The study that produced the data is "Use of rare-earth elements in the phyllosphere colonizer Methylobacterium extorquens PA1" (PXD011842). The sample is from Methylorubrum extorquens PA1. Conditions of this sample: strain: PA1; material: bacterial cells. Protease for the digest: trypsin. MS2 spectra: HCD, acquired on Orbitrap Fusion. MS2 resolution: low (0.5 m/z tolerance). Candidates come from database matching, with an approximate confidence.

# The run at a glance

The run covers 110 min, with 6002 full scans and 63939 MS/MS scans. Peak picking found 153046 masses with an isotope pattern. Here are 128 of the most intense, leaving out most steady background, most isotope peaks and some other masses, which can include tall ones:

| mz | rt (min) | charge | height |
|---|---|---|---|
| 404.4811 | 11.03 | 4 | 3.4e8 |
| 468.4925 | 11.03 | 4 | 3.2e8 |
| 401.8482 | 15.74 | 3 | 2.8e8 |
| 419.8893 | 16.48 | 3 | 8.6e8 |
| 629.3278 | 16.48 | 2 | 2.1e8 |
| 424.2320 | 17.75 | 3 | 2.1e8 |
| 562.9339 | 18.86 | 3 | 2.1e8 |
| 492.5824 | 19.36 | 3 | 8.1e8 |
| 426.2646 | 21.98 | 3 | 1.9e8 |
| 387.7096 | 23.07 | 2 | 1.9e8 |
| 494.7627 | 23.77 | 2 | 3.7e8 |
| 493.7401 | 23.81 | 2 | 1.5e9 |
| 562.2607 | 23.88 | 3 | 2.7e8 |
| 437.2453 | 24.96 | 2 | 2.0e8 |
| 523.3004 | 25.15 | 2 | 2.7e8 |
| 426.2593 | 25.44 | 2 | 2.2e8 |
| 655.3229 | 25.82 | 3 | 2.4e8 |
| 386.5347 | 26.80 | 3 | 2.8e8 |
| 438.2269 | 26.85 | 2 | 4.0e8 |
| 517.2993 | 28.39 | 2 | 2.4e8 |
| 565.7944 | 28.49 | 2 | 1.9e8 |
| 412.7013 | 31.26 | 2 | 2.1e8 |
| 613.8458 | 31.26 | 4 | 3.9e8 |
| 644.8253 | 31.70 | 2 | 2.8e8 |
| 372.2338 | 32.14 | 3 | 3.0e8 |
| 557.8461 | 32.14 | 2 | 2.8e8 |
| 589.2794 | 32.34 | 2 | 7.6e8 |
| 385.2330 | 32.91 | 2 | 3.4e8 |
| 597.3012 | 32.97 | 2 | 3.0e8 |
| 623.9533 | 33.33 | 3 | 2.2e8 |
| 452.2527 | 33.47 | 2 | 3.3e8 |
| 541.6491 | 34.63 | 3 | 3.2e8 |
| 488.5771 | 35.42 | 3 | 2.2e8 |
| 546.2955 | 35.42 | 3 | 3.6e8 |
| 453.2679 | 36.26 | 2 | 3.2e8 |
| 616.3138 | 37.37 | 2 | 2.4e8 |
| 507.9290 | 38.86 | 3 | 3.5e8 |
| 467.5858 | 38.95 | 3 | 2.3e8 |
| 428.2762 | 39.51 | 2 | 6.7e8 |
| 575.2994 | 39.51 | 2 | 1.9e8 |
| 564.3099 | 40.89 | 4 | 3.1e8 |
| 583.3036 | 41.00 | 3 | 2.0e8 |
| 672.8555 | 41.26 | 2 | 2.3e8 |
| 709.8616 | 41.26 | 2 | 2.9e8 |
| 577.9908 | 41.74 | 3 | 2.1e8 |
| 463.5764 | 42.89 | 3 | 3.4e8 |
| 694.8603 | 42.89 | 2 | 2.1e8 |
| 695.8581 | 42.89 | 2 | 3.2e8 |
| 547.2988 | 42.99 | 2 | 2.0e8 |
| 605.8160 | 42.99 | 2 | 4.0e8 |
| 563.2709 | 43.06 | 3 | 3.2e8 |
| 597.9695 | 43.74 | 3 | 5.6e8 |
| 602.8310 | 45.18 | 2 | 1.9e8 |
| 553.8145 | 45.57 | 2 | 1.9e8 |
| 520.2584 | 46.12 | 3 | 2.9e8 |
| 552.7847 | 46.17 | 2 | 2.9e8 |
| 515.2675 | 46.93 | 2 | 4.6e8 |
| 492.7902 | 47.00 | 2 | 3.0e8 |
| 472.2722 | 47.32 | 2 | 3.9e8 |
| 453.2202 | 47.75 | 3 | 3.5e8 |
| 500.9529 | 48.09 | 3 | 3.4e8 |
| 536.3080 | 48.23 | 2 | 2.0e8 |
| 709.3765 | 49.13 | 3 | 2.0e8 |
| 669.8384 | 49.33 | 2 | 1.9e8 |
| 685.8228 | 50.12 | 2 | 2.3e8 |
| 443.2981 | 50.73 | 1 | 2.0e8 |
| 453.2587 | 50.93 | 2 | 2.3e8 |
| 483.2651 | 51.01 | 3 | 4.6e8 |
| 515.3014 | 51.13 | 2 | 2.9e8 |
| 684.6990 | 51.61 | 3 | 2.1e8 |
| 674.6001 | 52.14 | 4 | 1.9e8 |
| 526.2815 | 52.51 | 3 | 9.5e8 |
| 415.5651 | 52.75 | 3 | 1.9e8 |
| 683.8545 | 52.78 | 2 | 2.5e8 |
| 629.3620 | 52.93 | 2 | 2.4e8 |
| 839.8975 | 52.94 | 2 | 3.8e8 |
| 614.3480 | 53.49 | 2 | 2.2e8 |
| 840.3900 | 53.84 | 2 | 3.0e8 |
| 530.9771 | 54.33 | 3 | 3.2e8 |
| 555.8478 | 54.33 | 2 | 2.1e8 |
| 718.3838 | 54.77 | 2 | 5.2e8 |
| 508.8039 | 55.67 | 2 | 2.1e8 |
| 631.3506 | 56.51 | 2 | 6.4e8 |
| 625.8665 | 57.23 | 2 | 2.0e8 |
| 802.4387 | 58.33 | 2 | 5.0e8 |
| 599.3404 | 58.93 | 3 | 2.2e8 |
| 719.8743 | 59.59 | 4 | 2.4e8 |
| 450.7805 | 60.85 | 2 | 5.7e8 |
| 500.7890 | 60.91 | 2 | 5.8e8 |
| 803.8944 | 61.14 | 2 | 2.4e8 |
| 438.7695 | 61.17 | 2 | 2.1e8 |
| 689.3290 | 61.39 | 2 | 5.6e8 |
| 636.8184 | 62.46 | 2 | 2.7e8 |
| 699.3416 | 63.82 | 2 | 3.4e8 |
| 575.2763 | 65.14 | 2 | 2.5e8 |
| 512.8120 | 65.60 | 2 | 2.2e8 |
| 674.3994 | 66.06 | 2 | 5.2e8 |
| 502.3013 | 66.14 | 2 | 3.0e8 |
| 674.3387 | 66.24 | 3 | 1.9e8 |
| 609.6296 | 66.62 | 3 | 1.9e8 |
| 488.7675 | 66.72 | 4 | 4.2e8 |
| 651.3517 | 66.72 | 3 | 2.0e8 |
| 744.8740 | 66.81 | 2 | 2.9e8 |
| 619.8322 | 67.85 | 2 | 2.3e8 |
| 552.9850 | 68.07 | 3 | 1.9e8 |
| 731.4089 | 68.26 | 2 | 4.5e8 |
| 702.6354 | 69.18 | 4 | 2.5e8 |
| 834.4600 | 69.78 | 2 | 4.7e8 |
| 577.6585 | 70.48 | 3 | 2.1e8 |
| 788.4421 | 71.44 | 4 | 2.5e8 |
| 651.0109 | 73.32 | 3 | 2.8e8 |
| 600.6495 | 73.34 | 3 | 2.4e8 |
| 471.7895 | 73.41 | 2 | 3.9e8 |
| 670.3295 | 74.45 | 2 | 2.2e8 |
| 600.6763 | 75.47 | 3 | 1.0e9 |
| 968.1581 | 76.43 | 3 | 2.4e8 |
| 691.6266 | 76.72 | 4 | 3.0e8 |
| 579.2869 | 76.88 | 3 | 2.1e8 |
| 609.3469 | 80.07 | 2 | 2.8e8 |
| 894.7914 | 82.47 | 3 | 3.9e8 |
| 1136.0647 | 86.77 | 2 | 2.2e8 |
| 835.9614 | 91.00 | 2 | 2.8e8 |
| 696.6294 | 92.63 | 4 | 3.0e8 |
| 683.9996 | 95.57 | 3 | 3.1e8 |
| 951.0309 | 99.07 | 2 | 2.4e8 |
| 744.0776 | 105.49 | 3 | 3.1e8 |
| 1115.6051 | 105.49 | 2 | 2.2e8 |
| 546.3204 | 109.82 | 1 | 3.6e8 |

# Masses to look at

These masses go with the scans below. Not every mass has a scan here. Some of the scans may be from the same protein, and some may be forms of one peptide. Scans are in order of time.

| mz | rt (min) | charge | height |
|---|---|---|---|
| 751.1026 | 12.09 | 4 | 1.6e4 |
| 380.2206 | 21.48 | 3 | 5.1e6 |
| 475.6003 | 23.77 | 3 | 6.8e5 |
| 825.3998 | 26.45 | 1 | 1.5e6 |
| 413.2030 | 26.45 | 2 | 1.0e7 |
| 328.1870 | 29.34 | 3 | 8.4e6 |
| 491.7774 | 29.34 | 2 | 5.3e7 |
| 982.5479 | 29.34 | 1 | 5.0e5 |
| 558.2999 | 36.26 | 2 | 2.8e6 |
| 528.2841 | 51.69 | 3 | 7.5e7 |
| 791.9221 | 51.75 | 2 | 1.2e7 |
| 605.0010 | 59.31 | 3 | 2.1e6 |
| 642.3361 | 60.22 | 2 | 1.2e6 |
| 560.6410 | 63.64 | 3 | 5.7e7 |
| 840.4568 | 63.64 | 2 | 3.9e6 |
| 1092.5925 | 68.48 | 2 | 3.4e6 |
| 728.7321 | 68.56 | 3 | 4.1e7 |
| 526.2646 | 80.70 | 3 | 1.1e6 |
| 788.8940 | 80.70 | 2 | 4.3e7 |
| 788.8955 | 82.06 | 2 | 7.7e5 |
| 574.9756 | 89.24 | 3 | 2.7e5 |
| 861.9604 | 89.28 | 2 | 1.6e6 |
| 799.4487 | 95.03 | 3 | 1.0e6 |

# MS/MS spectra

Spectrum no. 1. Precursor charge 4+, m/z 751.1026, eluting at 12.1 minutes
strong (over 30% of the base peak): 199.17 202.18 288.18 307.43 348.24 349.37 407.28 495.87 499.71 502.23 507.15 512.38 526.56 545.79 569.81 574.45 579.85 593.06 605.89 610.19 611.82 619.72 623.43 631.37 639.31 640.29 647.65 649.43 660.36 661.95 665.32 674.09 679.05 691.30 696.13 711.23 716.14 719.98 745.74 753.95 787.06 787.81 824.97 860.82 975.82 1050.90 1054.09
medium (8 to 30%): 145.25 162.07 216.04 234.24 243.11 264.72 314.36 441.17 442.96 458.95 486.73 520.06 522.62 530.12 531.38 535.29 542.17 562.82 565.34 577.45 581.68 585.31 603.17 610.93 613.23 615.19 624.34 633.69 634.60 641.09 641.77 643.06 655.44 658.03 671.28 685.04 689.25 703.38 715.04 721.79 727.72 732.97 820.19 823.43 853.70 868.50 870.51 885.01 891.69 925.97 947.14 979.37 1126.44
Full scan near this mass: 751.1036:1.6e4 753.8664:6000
Matched peaks: no ion series assigned
Peptide: unassigned

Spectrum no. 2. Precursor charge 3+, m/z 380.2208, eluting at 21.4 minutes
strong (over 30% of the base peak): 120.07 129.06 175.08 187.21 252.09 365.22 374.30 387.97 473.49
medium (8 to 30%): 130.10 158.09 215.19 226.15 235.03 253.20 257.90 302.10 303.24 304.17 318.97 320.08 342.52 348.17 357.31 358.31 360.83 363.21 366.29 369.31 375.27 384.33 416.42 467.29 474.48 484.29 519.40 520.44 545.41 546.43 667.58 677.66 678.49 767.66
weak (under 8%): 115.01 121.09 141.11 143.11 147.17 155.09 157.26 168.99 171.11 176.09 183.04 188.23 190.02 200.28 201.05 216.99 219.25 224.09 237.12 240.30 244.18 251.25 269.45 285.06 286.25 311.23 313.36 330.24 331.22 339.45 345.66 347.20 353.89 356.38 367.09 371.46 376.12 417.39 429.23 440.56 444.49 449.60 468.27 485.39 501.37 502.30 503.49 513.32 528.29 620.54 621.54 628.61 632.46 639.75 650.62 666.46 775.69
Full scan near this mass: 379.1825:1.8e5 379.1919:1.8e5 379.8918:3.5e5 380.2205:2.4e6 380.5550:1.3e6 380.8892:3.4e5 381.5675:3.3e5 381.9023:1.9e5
Matched peaks: 175.08: y1; 303.24: y2; 374.30: y3; 473.49: y4; 620.54: y5; 387.97: y7^2; 342.52: y9^3; 252.09: b2; 365.22: b3; 519.40: b5; 666.46: b6; 158.09: y1-17; 357.31: y3-17; 235.03: b2-17; 348.17: b3-17; 120.07: imm(F); 375.27: y3 13C; 474.48: y4 13C
Peptide: NHLPGFVAKR
P(correct): 0.99
Competing matches: none in contention
Source protein: Glutathione-dependent peroxiredoxin (BK022_06825, A0A1S1P7G3, Methylorubrum extorquens)

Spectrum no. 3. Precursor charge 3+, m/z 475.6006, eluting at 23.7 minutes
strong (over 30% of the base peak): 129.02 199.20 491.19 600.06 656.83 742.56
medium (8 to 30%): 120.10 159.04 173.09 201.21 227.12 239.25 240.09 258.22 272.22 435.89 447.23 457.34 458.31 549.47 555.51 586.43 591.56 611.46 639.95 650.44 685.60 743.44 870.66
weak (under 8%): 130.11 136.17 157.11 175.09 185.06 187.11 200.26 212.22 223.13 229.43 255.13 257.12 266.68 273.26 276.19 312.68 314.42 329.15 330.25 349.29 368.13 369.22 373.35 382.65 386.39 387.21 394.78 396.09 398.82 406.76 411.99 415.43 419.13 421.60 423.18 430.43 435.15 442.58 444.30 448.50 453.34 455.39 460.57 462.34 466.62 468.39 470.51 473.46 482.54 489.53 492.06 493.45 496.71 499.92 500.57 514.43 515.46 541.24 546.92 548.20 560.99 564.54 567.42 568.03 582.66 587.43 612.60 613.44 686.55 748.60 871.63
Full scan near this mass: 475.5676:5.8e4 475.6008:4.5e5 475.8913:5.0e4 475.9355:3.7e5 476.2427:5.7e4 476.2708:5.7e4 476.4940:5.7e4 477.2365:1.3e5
Matched peaks: 272.22: y2; 386.39: y3; 457.34: y4; 586.43: y5; 685.60: y6; 742.56: y7; 870.66: y8; 435.89: y8^2; 600.06: y11^2; 656.83: y12^2; 227.12: b2; 555.51: b5; 491.19: y9-18^2; 199.20: a2; 587.43: y5 13C; 686.55: y6 13C; 743.44: y7 13C; 871.63: y8 13C
Peptide: LLAEQKGVEANPR
P(correct): 0.99
Competing matches: none in contention
Source protein: Mandelate racemase/muconate lactonizing enzyme family protein (KEC54_02230, A0AAX3WGL4, Methylorubrum extorquens)

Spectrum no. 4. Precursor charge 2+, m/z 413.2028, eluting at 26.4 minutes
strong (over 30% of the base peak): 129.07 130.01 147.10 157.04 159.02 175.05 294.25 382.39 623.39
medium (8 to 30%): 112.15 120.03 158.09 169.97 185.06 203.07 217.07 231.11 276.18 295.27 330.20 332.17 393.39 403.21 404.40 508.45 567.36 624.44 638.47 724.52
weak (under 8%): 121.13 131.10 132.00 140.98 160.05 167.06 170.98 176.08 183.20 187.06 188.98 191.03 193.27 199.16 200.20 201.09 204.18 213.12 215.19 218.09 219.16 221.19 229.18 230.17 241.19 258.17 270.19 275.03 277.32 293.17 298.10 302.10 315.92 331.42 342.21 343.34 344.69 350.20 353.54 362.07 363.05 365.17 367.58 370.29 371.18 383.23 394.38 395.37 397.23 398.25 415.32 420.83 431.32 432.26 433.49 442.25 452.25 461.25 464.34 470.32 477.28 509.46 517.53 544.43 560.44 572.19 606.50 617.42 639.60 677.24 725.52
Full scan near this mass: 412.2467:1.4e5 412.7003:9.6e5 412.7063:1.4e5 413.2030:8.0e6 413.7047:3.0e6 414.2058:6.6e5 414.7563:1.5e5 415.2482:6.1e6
Matched peaks: 147.10: y1; 294.25: y2; 393.39: y3; 508.45: y4; 623.39: y5; 724.52: y6; 203.07: b2; 129.07: y1-18; 276.18: y2-18; 185.06: b2-18; 175.05: a2; 404.40: parent-18^2; 120.03: imm(F); 394.38: y3 13C; 509.46: y4 13C; 725.52: y6 13C
Peptide: TTDDVFK
P(correct): 0.99
Competing matches: none in contention
Source protein: Glutathione-dependent peroxiredoxin (BK022_06825, A0A1S1P7G3, Methylorubrum extorquens)

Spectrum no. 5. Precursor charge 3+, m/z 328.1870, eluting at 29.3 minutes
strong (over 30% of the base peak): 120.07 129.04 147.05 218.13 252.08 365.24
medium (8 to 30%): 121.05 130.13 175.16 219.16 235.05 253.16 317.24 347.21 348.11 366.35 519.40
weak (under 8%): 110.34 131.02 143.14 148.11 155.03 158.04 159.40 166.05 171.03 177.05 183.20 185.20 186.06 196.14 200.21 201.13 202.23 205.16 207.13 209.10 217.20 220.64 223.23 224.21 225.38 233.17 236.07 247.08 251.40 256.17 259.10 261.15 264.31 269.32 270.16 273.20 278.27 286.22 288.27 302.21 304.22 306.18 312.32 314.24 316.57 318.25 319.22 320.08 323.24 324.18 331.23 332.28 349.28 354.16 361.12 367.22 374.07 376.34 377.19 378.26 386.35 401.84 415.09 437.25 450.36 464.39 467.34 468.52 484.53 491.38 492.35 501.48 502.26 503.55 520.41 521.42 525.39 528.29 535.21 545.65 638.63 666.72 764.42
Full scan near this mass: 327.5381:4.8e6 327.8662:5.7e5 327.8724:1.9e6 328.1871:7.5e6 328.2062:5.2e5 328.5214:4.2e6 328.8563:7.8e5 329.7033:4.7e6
Compared with scan 2, this peptide measures about 156.10 Da lighter. Recurring here: scan 2's b2, b3 and b5. Moved by the same mass: scan 2's y2 to 147.05 (y1 here), y3 to 218.13 (y2 here), y4 to 317.24 (y3 here), y5 to 464.39 (y4 here).
Matched peaks: 147.05: y1; 218.13: y2; 317.24: y3; 464.39: y4; 521.42: y5; 252.08: b2; 365.24: b3; 519.40: b5; 129.04: y1-18; 235.05: b2-17; 347.21: b3-18; 348.11: b3-17; 120.07: imm(F)
Peptide: NHLPGFVAK
P(correct): 0.99
Competing matches: none in contention
Source protein: Glutathione-dependent peroxiredoxin (BK022_06825, A0A1S1P7G3, Methylorubrum extorquens)

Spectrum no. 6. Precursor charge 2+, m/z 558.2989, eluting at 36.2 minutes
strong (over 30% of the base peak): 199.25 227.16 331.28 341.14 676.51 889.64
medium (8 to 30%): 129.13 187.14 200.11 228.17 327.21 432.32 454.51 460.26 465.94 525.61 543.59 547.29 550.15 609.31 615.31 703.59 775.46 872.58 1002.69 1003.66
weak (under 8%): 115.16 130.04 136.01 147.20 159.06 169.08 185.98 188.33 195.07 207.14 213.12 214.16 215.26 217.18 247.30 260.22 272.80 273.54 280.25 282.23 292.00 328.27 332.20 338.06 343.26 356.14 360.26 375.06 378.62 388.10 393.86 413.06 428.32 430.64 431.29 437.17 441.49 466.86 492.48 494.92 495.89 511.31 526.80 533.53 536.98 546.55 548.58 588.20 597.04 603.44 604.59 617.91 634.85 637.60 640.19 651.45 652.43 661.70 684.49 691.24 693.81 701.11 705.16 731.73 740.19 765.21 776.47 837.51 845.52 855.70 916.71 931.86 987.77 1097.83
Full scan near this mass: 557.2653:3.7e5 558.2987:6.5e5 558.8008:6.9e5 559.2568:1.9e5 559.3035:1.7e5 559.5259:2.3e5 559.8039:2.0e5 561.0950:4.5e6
Matched peaks: 147.20: y1; 331.28: y3; 432.32: y4; 547.29: y5; 676.51: y6; 775.46: y7; 889.64: y8; 1002.69: y9; 227.16: b2; 341.14: b3; 684.49: b6; 129.13: y1-18; 217.18: y2-17; 872.58: y8-17; 199.25: a2; 776.47: y7 13C; 1003.66: y9 13C
Peptide: ILNVEDTPSK
P(correct): 0.99
Competing matches: none in contention
Source protein: Glutathione-dependent peroxiredoxin (BK022_06825, A0A1S1P7G3, Methylorubrum extorquens)

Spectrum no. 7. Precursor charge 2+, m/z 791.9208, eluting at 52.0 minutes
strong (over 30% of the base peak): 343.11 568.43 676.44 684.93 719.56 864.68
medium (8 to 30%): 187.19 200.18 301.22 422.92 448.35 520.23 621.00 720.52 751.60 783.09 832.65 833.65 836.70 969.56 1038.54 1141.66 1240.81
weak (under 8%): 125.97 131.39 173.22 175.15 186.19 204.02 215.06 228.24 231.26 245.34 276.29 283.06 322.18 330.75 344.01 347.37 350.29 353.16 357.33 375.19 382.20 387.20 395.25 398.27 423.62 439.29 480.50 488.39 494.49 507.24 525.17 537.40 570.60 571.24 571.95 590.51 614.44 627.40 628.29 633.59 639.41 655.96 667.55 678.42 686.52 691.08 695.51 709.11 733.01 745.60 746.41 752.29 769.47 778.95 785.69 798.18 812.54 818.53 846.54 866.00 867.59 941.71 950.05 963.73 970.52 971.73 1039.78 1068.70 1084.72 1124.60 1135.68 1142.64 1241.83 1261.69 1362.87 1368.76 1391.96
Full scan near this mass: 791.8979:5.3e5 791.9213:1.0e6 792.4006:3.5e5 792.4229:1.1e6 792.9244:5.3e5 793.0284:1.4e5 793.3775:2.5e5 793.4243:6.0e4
Matched peaks: 175.15: y1; 494.49: y4; 719.56: y6; 832.65: y7; 969.56: y8; 1084.72: y9; 1141.66: y10; 1240.81: y11; 621.00: y11^2; 1368.76: y12; 684.93: y12^2; 343.11: b3; 614.44: b6; 751.60: b7; 864.68: b8; 1261.69: b12; 846.54: b8-18; 1391.96: b13-17; 187.19: a2; 836.70: a8; 783.09: parent-18^2; 720.52: y6 13C; 970.52: y8 13C; 1241.83: y11 13C
Peptide: TIQVGDHLPQATFR
P(correct): 0.99
Competing matches: none in contention
Source protein: Glutathione-dependent peroxiredoxin (BK022_06825, A0A1S1P7G3, Methylorubrum extorquens)

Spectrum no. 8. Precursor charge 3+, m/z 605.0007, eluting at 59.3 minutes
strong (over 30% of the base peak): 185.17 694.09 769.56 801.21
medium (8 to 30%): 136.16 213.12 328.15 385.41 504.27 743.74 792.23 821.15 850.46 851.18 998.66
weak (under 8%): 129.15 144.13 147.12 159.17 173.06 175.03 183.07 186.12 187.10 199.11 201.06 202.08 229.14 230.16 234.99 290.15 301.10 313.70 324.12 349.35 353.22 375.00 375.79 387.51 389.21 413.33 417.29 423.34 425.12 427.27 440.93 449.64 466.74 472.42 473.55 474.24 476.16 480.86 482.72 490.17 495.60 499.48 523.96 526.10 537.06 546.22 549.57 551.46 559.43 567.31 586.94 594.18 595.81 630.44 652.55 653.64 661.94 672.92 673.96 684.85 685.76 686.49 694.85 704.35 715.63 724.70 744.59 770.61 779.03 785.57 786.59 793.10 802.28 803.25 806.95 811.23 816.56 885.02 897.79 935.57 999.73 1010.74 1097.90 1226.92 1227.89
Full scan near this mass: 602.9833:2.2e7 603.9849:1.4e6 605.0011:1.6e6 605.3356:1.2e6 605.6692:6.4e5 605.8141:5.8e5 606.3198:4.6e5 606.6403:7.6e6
Matched peaks: 385.41: y3; 472.42: y4; 769.56: y7; 897.79: y8; 998.66: y9; 1097.90: y10; 1226.92: y11; 694.09: y12^2; 743.74: y13^2; 801.21: y14^2; 850.46: y15^2; 213.12: b2; 328.15: b3; 427.27: b4; 792.23: y14-18^2; 185.17: a2; 770.61: y7 13C; 999.73: y9 13C
Peptide: IVDVC(cam)EVTKPISSPIR
P(correct): 0.99
Competing matches: none in contention
Source protein: Mandelate racemase/muconate lactonizing enzyme family protein (KEC54_02230, A0AAX3WGL4, Methylorubrum extorquens)

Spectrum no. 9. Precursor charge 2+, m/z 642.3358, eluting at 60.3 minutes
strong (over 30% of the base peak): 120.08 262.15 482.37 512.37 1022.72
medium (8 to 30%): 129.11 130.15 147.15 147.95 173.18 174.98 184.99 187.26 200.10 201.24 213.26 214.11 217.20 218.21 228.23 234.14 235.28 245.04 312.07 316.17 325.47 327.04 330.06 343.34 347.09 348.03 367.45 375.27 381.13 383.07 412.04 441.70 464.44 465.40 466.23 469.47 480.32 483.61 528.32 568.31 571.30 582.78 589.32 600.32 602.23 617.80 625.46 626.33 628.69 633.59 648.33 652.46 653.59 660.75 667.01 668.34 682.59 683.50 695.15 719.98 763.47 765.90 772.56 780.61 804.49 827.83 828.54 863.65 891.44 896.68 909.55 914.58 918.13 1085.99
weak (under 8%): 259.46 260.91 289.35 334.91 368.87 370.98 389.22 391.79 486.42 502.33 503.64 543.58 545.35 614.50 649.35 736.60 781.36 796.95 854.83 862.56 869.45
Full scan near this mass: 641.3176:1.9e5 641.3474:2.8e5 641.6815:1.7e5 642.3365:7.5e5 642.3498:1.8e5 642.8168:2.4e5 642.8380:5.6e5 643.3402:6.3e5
Matched peaks: 147.15: y1; 218.21: y2; 482.37: y4; 652.46: y6; 780.61: y7; 909.55: y8; 1022.72: y9; 262.15: b2; 375.27: b3; 289.35: y5-18^2; 763.47: y7-17; 486.42: b4-18; 614.50: b5-18; 234.14: a2; 633.59: parent-18^2
Peptide: FNLEQGITYAK
P(correct): 0.99
Competing matches: none in contention
Source protein: Mandelate racemase/muconate lactonizing enzyme family protein (KEC54_02230, A0AAX3WGL4, Methylorubrum extorquens)

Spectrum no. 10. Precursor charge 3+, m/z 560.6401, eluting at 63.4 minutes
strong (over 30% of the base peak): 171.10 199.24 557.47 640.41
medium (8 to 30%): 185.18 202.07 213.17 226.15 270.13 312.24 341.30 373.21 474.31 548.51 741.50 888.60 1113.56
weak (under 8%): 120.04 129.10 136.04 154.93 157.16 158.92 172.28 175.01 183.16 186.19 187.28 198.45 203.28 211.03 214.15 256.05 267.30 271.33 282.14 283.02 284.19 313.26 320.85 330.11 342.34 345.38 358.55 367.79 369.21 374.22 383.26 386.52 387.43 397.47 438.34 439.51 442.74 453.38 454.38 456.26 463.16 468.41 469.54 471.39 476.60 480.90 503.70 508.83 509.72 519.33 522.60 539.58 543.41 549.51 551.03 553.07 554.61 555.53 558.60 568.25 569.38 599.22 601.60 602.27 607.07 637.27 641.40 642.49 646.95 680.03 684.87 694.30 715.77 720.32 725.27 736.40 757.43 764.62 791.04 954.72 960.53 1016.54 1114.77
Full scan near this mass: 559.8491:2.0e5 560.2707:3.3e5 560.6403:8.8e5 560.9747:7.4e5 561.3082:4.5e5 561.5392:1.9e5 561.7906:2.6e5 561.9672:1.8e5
Matched peaks: 312.24: y2; 543.41: y4; 640.41: y5; 888.60: y7; 1016.54: y9; 508.83: y9^2; 1113.56: y10; 557.47: y10^2; 791.04: y15^2; 199.24: b2; 468.41: b5; 548.51: y10-18^2; 171.10: a2; 741.50: y6 or y14^2; 469.54: b5 13C; 641.40: y5 13C
Peptide: VVLVGVPGAFTPAC(cam)HR
P(correct): 0.98
Competing matches: none in contention
Source protein: Glutathione-dependent peroxiredoxin (BK022_06825, A0A1S1P7G3, Methylorubrum extorquens)

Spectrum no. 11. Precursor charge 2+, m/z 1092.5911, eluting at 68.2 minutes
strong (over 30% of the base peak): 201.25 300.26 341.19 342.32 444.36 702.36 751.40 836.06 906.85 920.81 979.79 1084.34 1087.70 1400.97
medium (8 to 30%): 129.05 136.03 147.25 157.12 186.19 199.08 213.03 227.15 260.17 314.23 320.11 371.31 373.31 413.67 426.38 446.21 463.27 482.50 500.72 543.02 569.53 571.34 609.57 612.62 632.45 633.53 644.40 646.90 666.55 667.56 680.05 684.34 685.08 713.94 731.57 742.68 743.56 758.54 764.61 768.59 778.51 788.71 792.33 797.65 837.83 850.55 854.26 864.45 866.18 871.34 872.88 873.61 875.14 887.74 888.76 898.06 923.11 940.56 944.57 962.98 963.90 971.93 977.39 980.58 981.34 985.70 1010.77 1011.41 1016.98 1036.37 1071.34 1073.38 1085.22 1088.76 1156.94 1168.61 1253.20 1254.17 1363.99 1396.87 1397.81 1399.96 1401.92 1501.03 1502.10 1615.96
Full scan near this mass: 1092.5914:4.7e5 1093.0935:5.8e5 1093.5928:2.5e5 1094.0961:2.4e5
Against scan 6, the neutral mass is about 1068.58 Da heavier. The peaks in common include scan 6's b2, b3, b6 and y1. Shifted by that mass: that scan's y3 to 1399.96 (y14 here), y4 to 1501.03 (y15 here), y5 to 1615.96 (y16 here).
Matched peaks: 147.25: y1; 260.17: y2; 373.31: y3; 444.36: y4; 644.40: y6; 788.71: y8; 887.74: y9; 1087.70: y11; 1399.96: y14; 1501.03: y15; 751.40: y15^2; 1615.96: y16; 979.79: y19^2; 1036.37: y20^2; 227.15: b2; 341.19: b3; 569.53: b5; 684.34: b6; 1168.61: b11; 1396.87: b13; 906.85: b18^2; 129.05: y1-18; 426.38: y4-18; 864.45: b8-18; 199.08: a2; 1088.76: y11 13C; 1397.81: b13 13C
Peptide: ILNVEDTPSKAEVSGAEALLK
P(correct): 0.99
Competing matches: none in contention
Source protein: Glutathione-dependent peroxiredoxin (BK022_06825, A0A1S1P7G3, Methylorubrum extorquens)

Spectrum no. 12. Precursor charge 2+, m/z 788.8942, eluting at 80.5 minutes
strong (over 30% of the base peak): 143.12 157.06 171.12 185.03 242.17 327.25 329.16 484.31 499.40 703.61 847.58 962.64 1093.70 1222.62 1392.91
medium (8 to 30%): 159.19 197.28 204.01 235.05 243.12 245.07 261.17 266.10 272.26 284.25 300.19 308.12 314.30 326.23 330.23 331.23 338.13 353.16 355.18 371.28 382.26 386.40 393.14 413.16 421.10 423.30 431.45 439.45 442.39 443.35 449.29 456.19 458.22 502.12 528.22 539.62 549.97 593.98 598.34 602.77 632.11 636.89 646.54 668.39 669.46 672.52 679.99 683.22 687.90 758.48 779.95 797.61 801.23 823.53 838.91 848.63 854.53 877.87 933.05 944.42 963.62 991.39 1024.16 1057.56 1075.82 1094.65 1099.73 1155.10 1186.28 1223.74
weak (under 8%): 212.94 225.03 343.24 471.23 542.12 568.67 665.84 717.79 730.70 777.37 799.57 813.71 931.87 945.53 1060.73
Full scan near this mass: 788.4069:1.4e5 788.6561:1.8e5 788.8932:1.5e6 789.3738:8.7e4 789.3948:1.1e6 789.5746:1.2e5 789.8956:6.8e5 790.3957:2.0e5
Matched peaks: 272.26: y2; 329.16: y3; 442.39: y4; 499.40: y5; 646.54: y6; 703.61: y7; 847.58: y9; 962.64: y10; 1093.70: y11; 1222.62: y12; 668.39: y13^2; 1392.91: y14; 185.03: b2; 242.17: b3; 355.18: b4; 484.31: b5; 1060.73: b11-18; 327.25: a4; 157.06: a2 or y1-18; 779.95: parent-18^2; 848.63: y9 13C; 963.62: y10 13C; 1094.65: y11 13C; 1223.74: y12 13C
Peptide: AIGLEMDGSGFGLGPR
P(correct): 0.99
Competing matches: none in contention
Source protein: Glutathione-dependent peroxiredoxin (BK022_06825, A0A1S1P7G3, Methylorubrum extorquens)

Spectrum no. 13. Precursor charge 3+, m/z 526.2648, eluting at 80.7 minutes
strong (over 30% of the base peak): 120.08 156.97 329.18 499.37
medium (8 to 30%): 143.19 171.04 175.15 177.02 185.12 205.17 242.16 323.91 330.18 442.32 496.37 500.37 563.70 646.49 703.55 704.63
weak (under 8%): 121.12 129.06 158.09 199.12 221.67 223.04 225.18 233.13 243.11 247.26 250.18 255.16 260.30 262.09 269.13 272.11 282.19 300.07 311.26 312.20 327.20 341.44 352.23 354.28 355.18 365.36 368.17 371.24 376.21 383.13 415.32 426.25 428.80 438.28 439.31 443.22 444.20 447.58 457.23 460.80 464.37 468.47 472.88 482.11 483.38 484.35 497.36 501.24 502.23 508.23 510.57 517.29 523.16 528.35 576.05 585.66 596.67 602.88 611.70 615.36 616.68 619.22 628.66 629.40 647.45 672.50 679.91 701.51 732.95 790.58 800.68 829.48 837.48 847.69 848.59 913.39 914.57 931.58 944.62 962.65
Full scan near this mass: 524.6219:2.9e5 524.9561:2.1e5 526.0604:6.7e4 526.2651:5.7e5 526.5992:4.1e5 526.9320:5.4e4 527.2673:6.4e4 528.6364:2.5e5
Same neutral mass as scan 12, in a different charge state and at about the same time. The peaks in common include that scan's b4, b5, y3, y4, y5, y6, y7 and y10.
Matched peaks: 175.15: y1; 329.18: y3; 442.32: y4; 499.37: y5; 646.49: y6; 323.91: y6^2; 703.55: y7; 790.58: y8; 962.65: y10; 185.12: b2; 242.16: b3; 355.18: b4; 484.35: b5; 615.36: b6; 931.58: b10; 156.97: a2 or y1-18; 120.08: imm(F); 443.22: y4 13C; 500.37: y5 13C; 647.45: y6 13C; 704.63: y7 13C
Peptide: AIGLEMDGSGFGLGPR
P(correct): 0.99
Competing matches: none in contention
Source protein: Glutathione-dependent peroxiredoxin (BK022_06825, A0A1S1P7G3, Methylorubrum extorquens)

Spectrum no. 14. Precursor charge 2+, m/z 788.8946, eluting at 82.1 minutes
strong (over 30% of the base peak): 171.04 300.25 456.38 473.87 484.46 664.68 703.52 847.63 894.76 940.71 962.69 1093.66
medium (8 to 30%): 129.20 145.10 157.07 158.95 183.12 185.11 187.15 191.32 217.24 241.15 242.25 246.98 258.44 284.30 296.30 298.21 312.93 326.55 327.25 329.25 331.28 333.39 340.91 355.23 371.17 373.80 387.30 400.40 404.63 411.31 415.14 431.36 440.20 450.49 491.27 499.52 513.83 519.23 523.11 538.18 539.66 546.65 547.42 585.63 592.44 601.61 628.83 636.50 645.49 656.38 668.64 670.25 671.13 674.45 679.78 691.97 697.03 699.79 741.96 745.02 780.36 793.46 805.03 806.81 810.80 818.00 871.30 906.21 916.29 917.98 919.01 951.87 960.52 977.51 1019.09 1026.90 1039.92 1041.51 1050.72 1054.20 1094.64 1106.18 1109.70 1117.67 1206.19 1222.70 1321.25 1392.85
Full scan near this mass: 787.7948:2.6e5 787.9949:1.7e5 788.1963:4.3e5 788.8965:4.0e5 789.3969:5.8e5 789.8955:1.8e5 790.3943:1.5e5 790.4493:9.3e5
Same precursor as scan 12, but 2 min later. Recurring here: that scan's y5, y7, y9, y10, y11, y12, y13^2 and y14.
Matched peaks: 329.25: y3; 499.52: y5; 703.52: y7; 847.63: y9; 962.69: y10; 1093.66: y11; 547.42: y11^2; 1222.70: y12; 668.64: y13^2; 1392.85: y14; 697.03: y14^2; 242.25: b3; 484.46: b5; 1117.67: b12-18; 456.38: a5; 1094.64: y11 13C
Peptide: AIGLEMDGSGFGLGPR
P(correct): 0.99
Competing matches: none in contention
Source protein: Glutathione-dependent peroxiredoxin (BK022_06825, A0A1S1P7G3, Methylorubrum extorquens)

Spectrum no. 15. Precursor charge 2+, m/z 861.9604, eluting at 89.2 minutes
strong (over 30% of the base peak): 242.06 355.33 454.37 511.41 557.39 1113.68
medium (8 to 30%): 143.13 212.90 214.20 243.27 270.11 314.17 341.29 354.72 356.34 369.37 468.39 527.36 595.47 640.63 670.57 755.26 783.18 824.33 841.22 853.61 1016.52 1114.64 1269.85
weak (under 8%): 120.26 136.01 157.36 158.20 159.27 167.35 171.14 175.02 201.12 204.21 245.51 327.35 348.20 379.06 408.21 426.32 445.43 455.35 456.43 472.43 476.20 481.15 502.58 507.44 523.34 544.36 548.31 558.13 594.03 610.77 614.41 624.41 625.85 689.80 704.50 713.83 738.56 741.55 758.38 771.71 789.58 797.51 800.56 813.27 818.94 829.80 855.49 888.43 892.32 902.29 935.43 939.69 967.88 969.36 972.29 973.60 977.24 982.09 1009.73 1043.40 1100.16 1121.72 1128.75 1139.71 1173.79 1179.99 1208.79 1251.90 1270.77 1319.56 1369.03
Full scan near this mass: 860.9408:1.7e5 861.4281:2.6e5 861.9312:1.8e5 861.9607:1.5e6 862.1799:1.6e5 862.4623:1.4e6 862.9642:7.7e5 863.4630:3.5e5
Against scan 10, this peptide measures about 43.01 Da heavier. The peaks in common include scan 10's y5, y7, y9, y10 and y10^2. Moved by the same mass: that scan's b2 to 242.06, b5 to 511.41.
Matched peaks: 472.43: y3; 640.63: y5; 888.43: y7; 1016.52: y9; 1113.68: y10; 557.39: y10^2; 1269.85: y12; 143.13: b1; 242.06: b2; 355.33: b3; 454.37: b4; 511.41: b5; 1251.90: b13; 158.20: y1-17; 214.20: a2; 327.35: a3; 426.32: a4; 120.26: imm(F); 356.34: b3 13C; 1114.64: y10 13C; 1270.77: y12 13C
Peptide: (carb)-VVLVGVPGAFTPAC(cam)HR
P(correct): 0.90
Competing matches: none in contention
Source protein: Glutathione-dependent peroxiredoxin (BK022_06825, A0A1S1P7G3, Methylorubrum extorquens)

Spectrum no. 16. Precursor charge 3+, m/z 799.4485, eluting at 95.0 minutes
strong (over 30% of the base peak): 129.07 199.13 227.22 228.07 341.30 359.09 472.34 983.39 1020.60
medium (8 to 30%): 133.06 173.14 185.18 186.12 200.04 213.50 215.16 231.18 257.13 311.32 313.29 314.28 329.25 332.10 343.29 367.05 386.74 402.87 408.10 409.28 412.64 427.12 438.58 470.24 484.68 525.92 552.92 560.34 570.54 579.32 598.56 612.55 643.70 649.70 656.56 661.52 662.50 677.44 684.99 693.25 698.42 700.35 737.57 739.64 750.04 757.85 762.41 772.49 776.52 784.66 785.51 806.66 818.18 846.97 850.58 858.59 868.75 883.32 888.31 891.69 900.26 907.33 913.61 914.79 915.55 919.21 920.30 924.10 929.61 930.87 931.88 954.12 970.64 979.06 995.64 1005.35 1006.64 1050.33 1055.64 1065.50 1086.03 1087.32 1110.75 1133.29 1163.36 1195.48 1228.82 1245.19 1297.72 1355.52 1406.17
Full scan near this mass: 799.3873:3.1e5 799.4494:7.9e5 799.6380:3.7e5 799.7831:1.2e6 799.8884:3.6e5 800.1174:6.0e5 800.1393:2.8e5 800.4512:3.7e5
Against scan 11, this peptide measures about 212.16 Da heavier. The peaks in common include scan 11's b2. Moved by the same mass: that scan's y1 to 359.09 (y3 here), y2 to 472.34 (y4 here), y4 to 656.56 (y6 here).
Matched peaks: 231.18: y2; 359.09: y3; 472.34: y4; 656.56: y6; 785.51: y7; 913.61: y9; 1228.82: y12; 757.85: y15^2; 914.79: y18^2; 979.06: y19^2; 227.22: b2; 1297.72: b12; 954.12: b19-18^2; 199.13: a2; 341.30: b3 or y3-18; 806.66: y16^2 or b16^2; 1133.29: b22^2 or y22-18^2
Peptide: ILNVEDTPSKAEVSGAEALLKVL
P(correct): 0.99
Competing matches: none in contention
Source protein: Glutathione-dependent peroxiredoxin (BK022_06825, A0A1S1P7G3, Methylorubrum extorquens)

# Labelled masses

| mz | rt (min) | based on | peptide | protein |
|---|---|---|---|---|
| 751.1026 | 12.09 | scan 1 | no label | - |
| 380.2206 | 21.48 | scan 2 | NHLPGFVAKR | Glutathione-dependent peroxiredoxin (A0A1S1P7G3) |
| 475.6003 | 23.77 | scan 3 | LLAEQKGVEANPR | Mandelate racemase/muconate lactonizing enzyme family protein (A0AAX3WGL4) |
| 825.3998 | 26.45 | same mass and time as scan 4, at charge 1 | TTDDVFK | Glutathione-dependent peroxiredoxin (A0A1S1P7G3) |
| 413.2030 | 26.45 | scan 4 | TTDDVFK | Glutathione-dependent peroxiredoxin (A0A1S1P7G3) |
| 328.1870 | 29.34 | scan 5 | NHLPGFVAK | Glutathione-dependent peroxiredoxin (A0A1S1P7G3) |
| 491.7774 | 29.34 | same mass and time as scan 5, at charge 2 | NHLPGFVAK | Glutathione-dependent peroxiredoxin (A0A1S1P7G3) |
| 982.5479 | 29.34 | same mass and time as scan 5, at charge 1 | NHLPGFVAK | Glutathione-dependent peroxiredoxin (A0A1S1P7G3) |
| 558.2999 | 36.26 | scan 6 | ILNVEDTPSK | Glutathione-dependent peroxiredoxin (A0A1S1P7G3) |
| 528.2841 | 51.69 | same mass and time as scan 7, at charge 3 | TIQVGDHLPQATFR | Glutathione-dependent peroxiredoxin (A0A1S1P7G3) |
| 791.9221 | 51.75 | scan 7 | TIQVGDHLPQATFR | Glutathione-dependent peroxiredoxin (A0A1S1P7G3) |
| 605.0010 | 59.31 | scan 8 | IVDVC(cam)EVTKPISSPIR | Mandelate racemase/muconate lactonizing enzyme family protein (A0AAX3WGL4) |
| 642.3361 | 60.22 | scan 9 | FNLEQGITYAK | Mandelate racemase/muconate lactonizing enzyme family protein (A0AAX3WGL4) |
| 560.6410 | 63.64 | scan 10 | VVLVGVPGAFTPAC(cam)HR | Glutathione-dependent peroxiredoxin (A0A1S1P7G3) |
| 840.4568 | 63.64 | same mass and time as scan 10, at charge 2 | VVLVGVPGAFTPAC(cam)HR | Glutathione-dependent peroxiredoxin (A0A1S1P7G3) |
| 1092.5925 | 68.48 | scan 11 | ILNVEDTPSKAEVSGAEALLK | Glutathione-dependent peroxiredoxin (A0A1S1P7G3) |
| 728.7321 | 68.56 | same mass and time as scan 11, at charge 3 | ILNVEDTPSKAEVSGAEALLK | Glutathione-dependent peroxiredoxin (A0A1S1P7G3) |
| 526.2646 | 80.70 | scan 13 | AIGLEMDGSGFGLGPR | Glutathione-dependent peroxiredoxin (A0A1S1P7G3) |
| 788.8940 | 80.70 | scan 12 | AIGLEMDGSGFGLGPR | Glutathione-dependent peroxiredoxin (A0A1S1P7G3) |
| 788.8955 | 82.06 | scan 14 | AIGLEMDGSGFGLGPR | Glutathione-dependent peroxiredoxin (A0A1S1P7G3) |
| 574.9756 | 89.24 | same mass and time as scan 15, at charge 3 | (carb)-VVLVGVPGAFTPAC(cam)HR | Glutathione-dependent peroxiredoxin (A0A1S1P7G3) |
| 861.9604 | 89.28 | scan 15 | (carb)-VVLVGVPGAFTPAC(cam)HR | Glutathione-dependent peroxiredoxin (A0A1S1P7G3) |
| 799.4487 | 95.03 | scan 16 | ILNVEDTPSKAEVSGAEALLKVL | Glutathione-dependent peroxiredoxin (A0A1S1P7G3) |

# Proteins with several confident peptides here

- Scans 2, 4, 5, 6, 7, 10, 11, 12, 13, 14, 15 and 16: 9 peptides of Glutathione-dependent peroxiredoxin (BK022_06825, A0A1S1P7G3, Methylorubrum extorquens). These scans cover residues 2-15, 26-32, 36-61, 108-123 and 138-160 of its 160 residues.
- Scans 3, 8 and 9: 3 peptides of Mandelate racemase/muconate lactonizing enzyme family protein (KEC54_02230, A0AAX3WGL4, Methylorubrum extorquens). These scans cover residues 3-18, 133-145 and 216-226 of its 387 residues.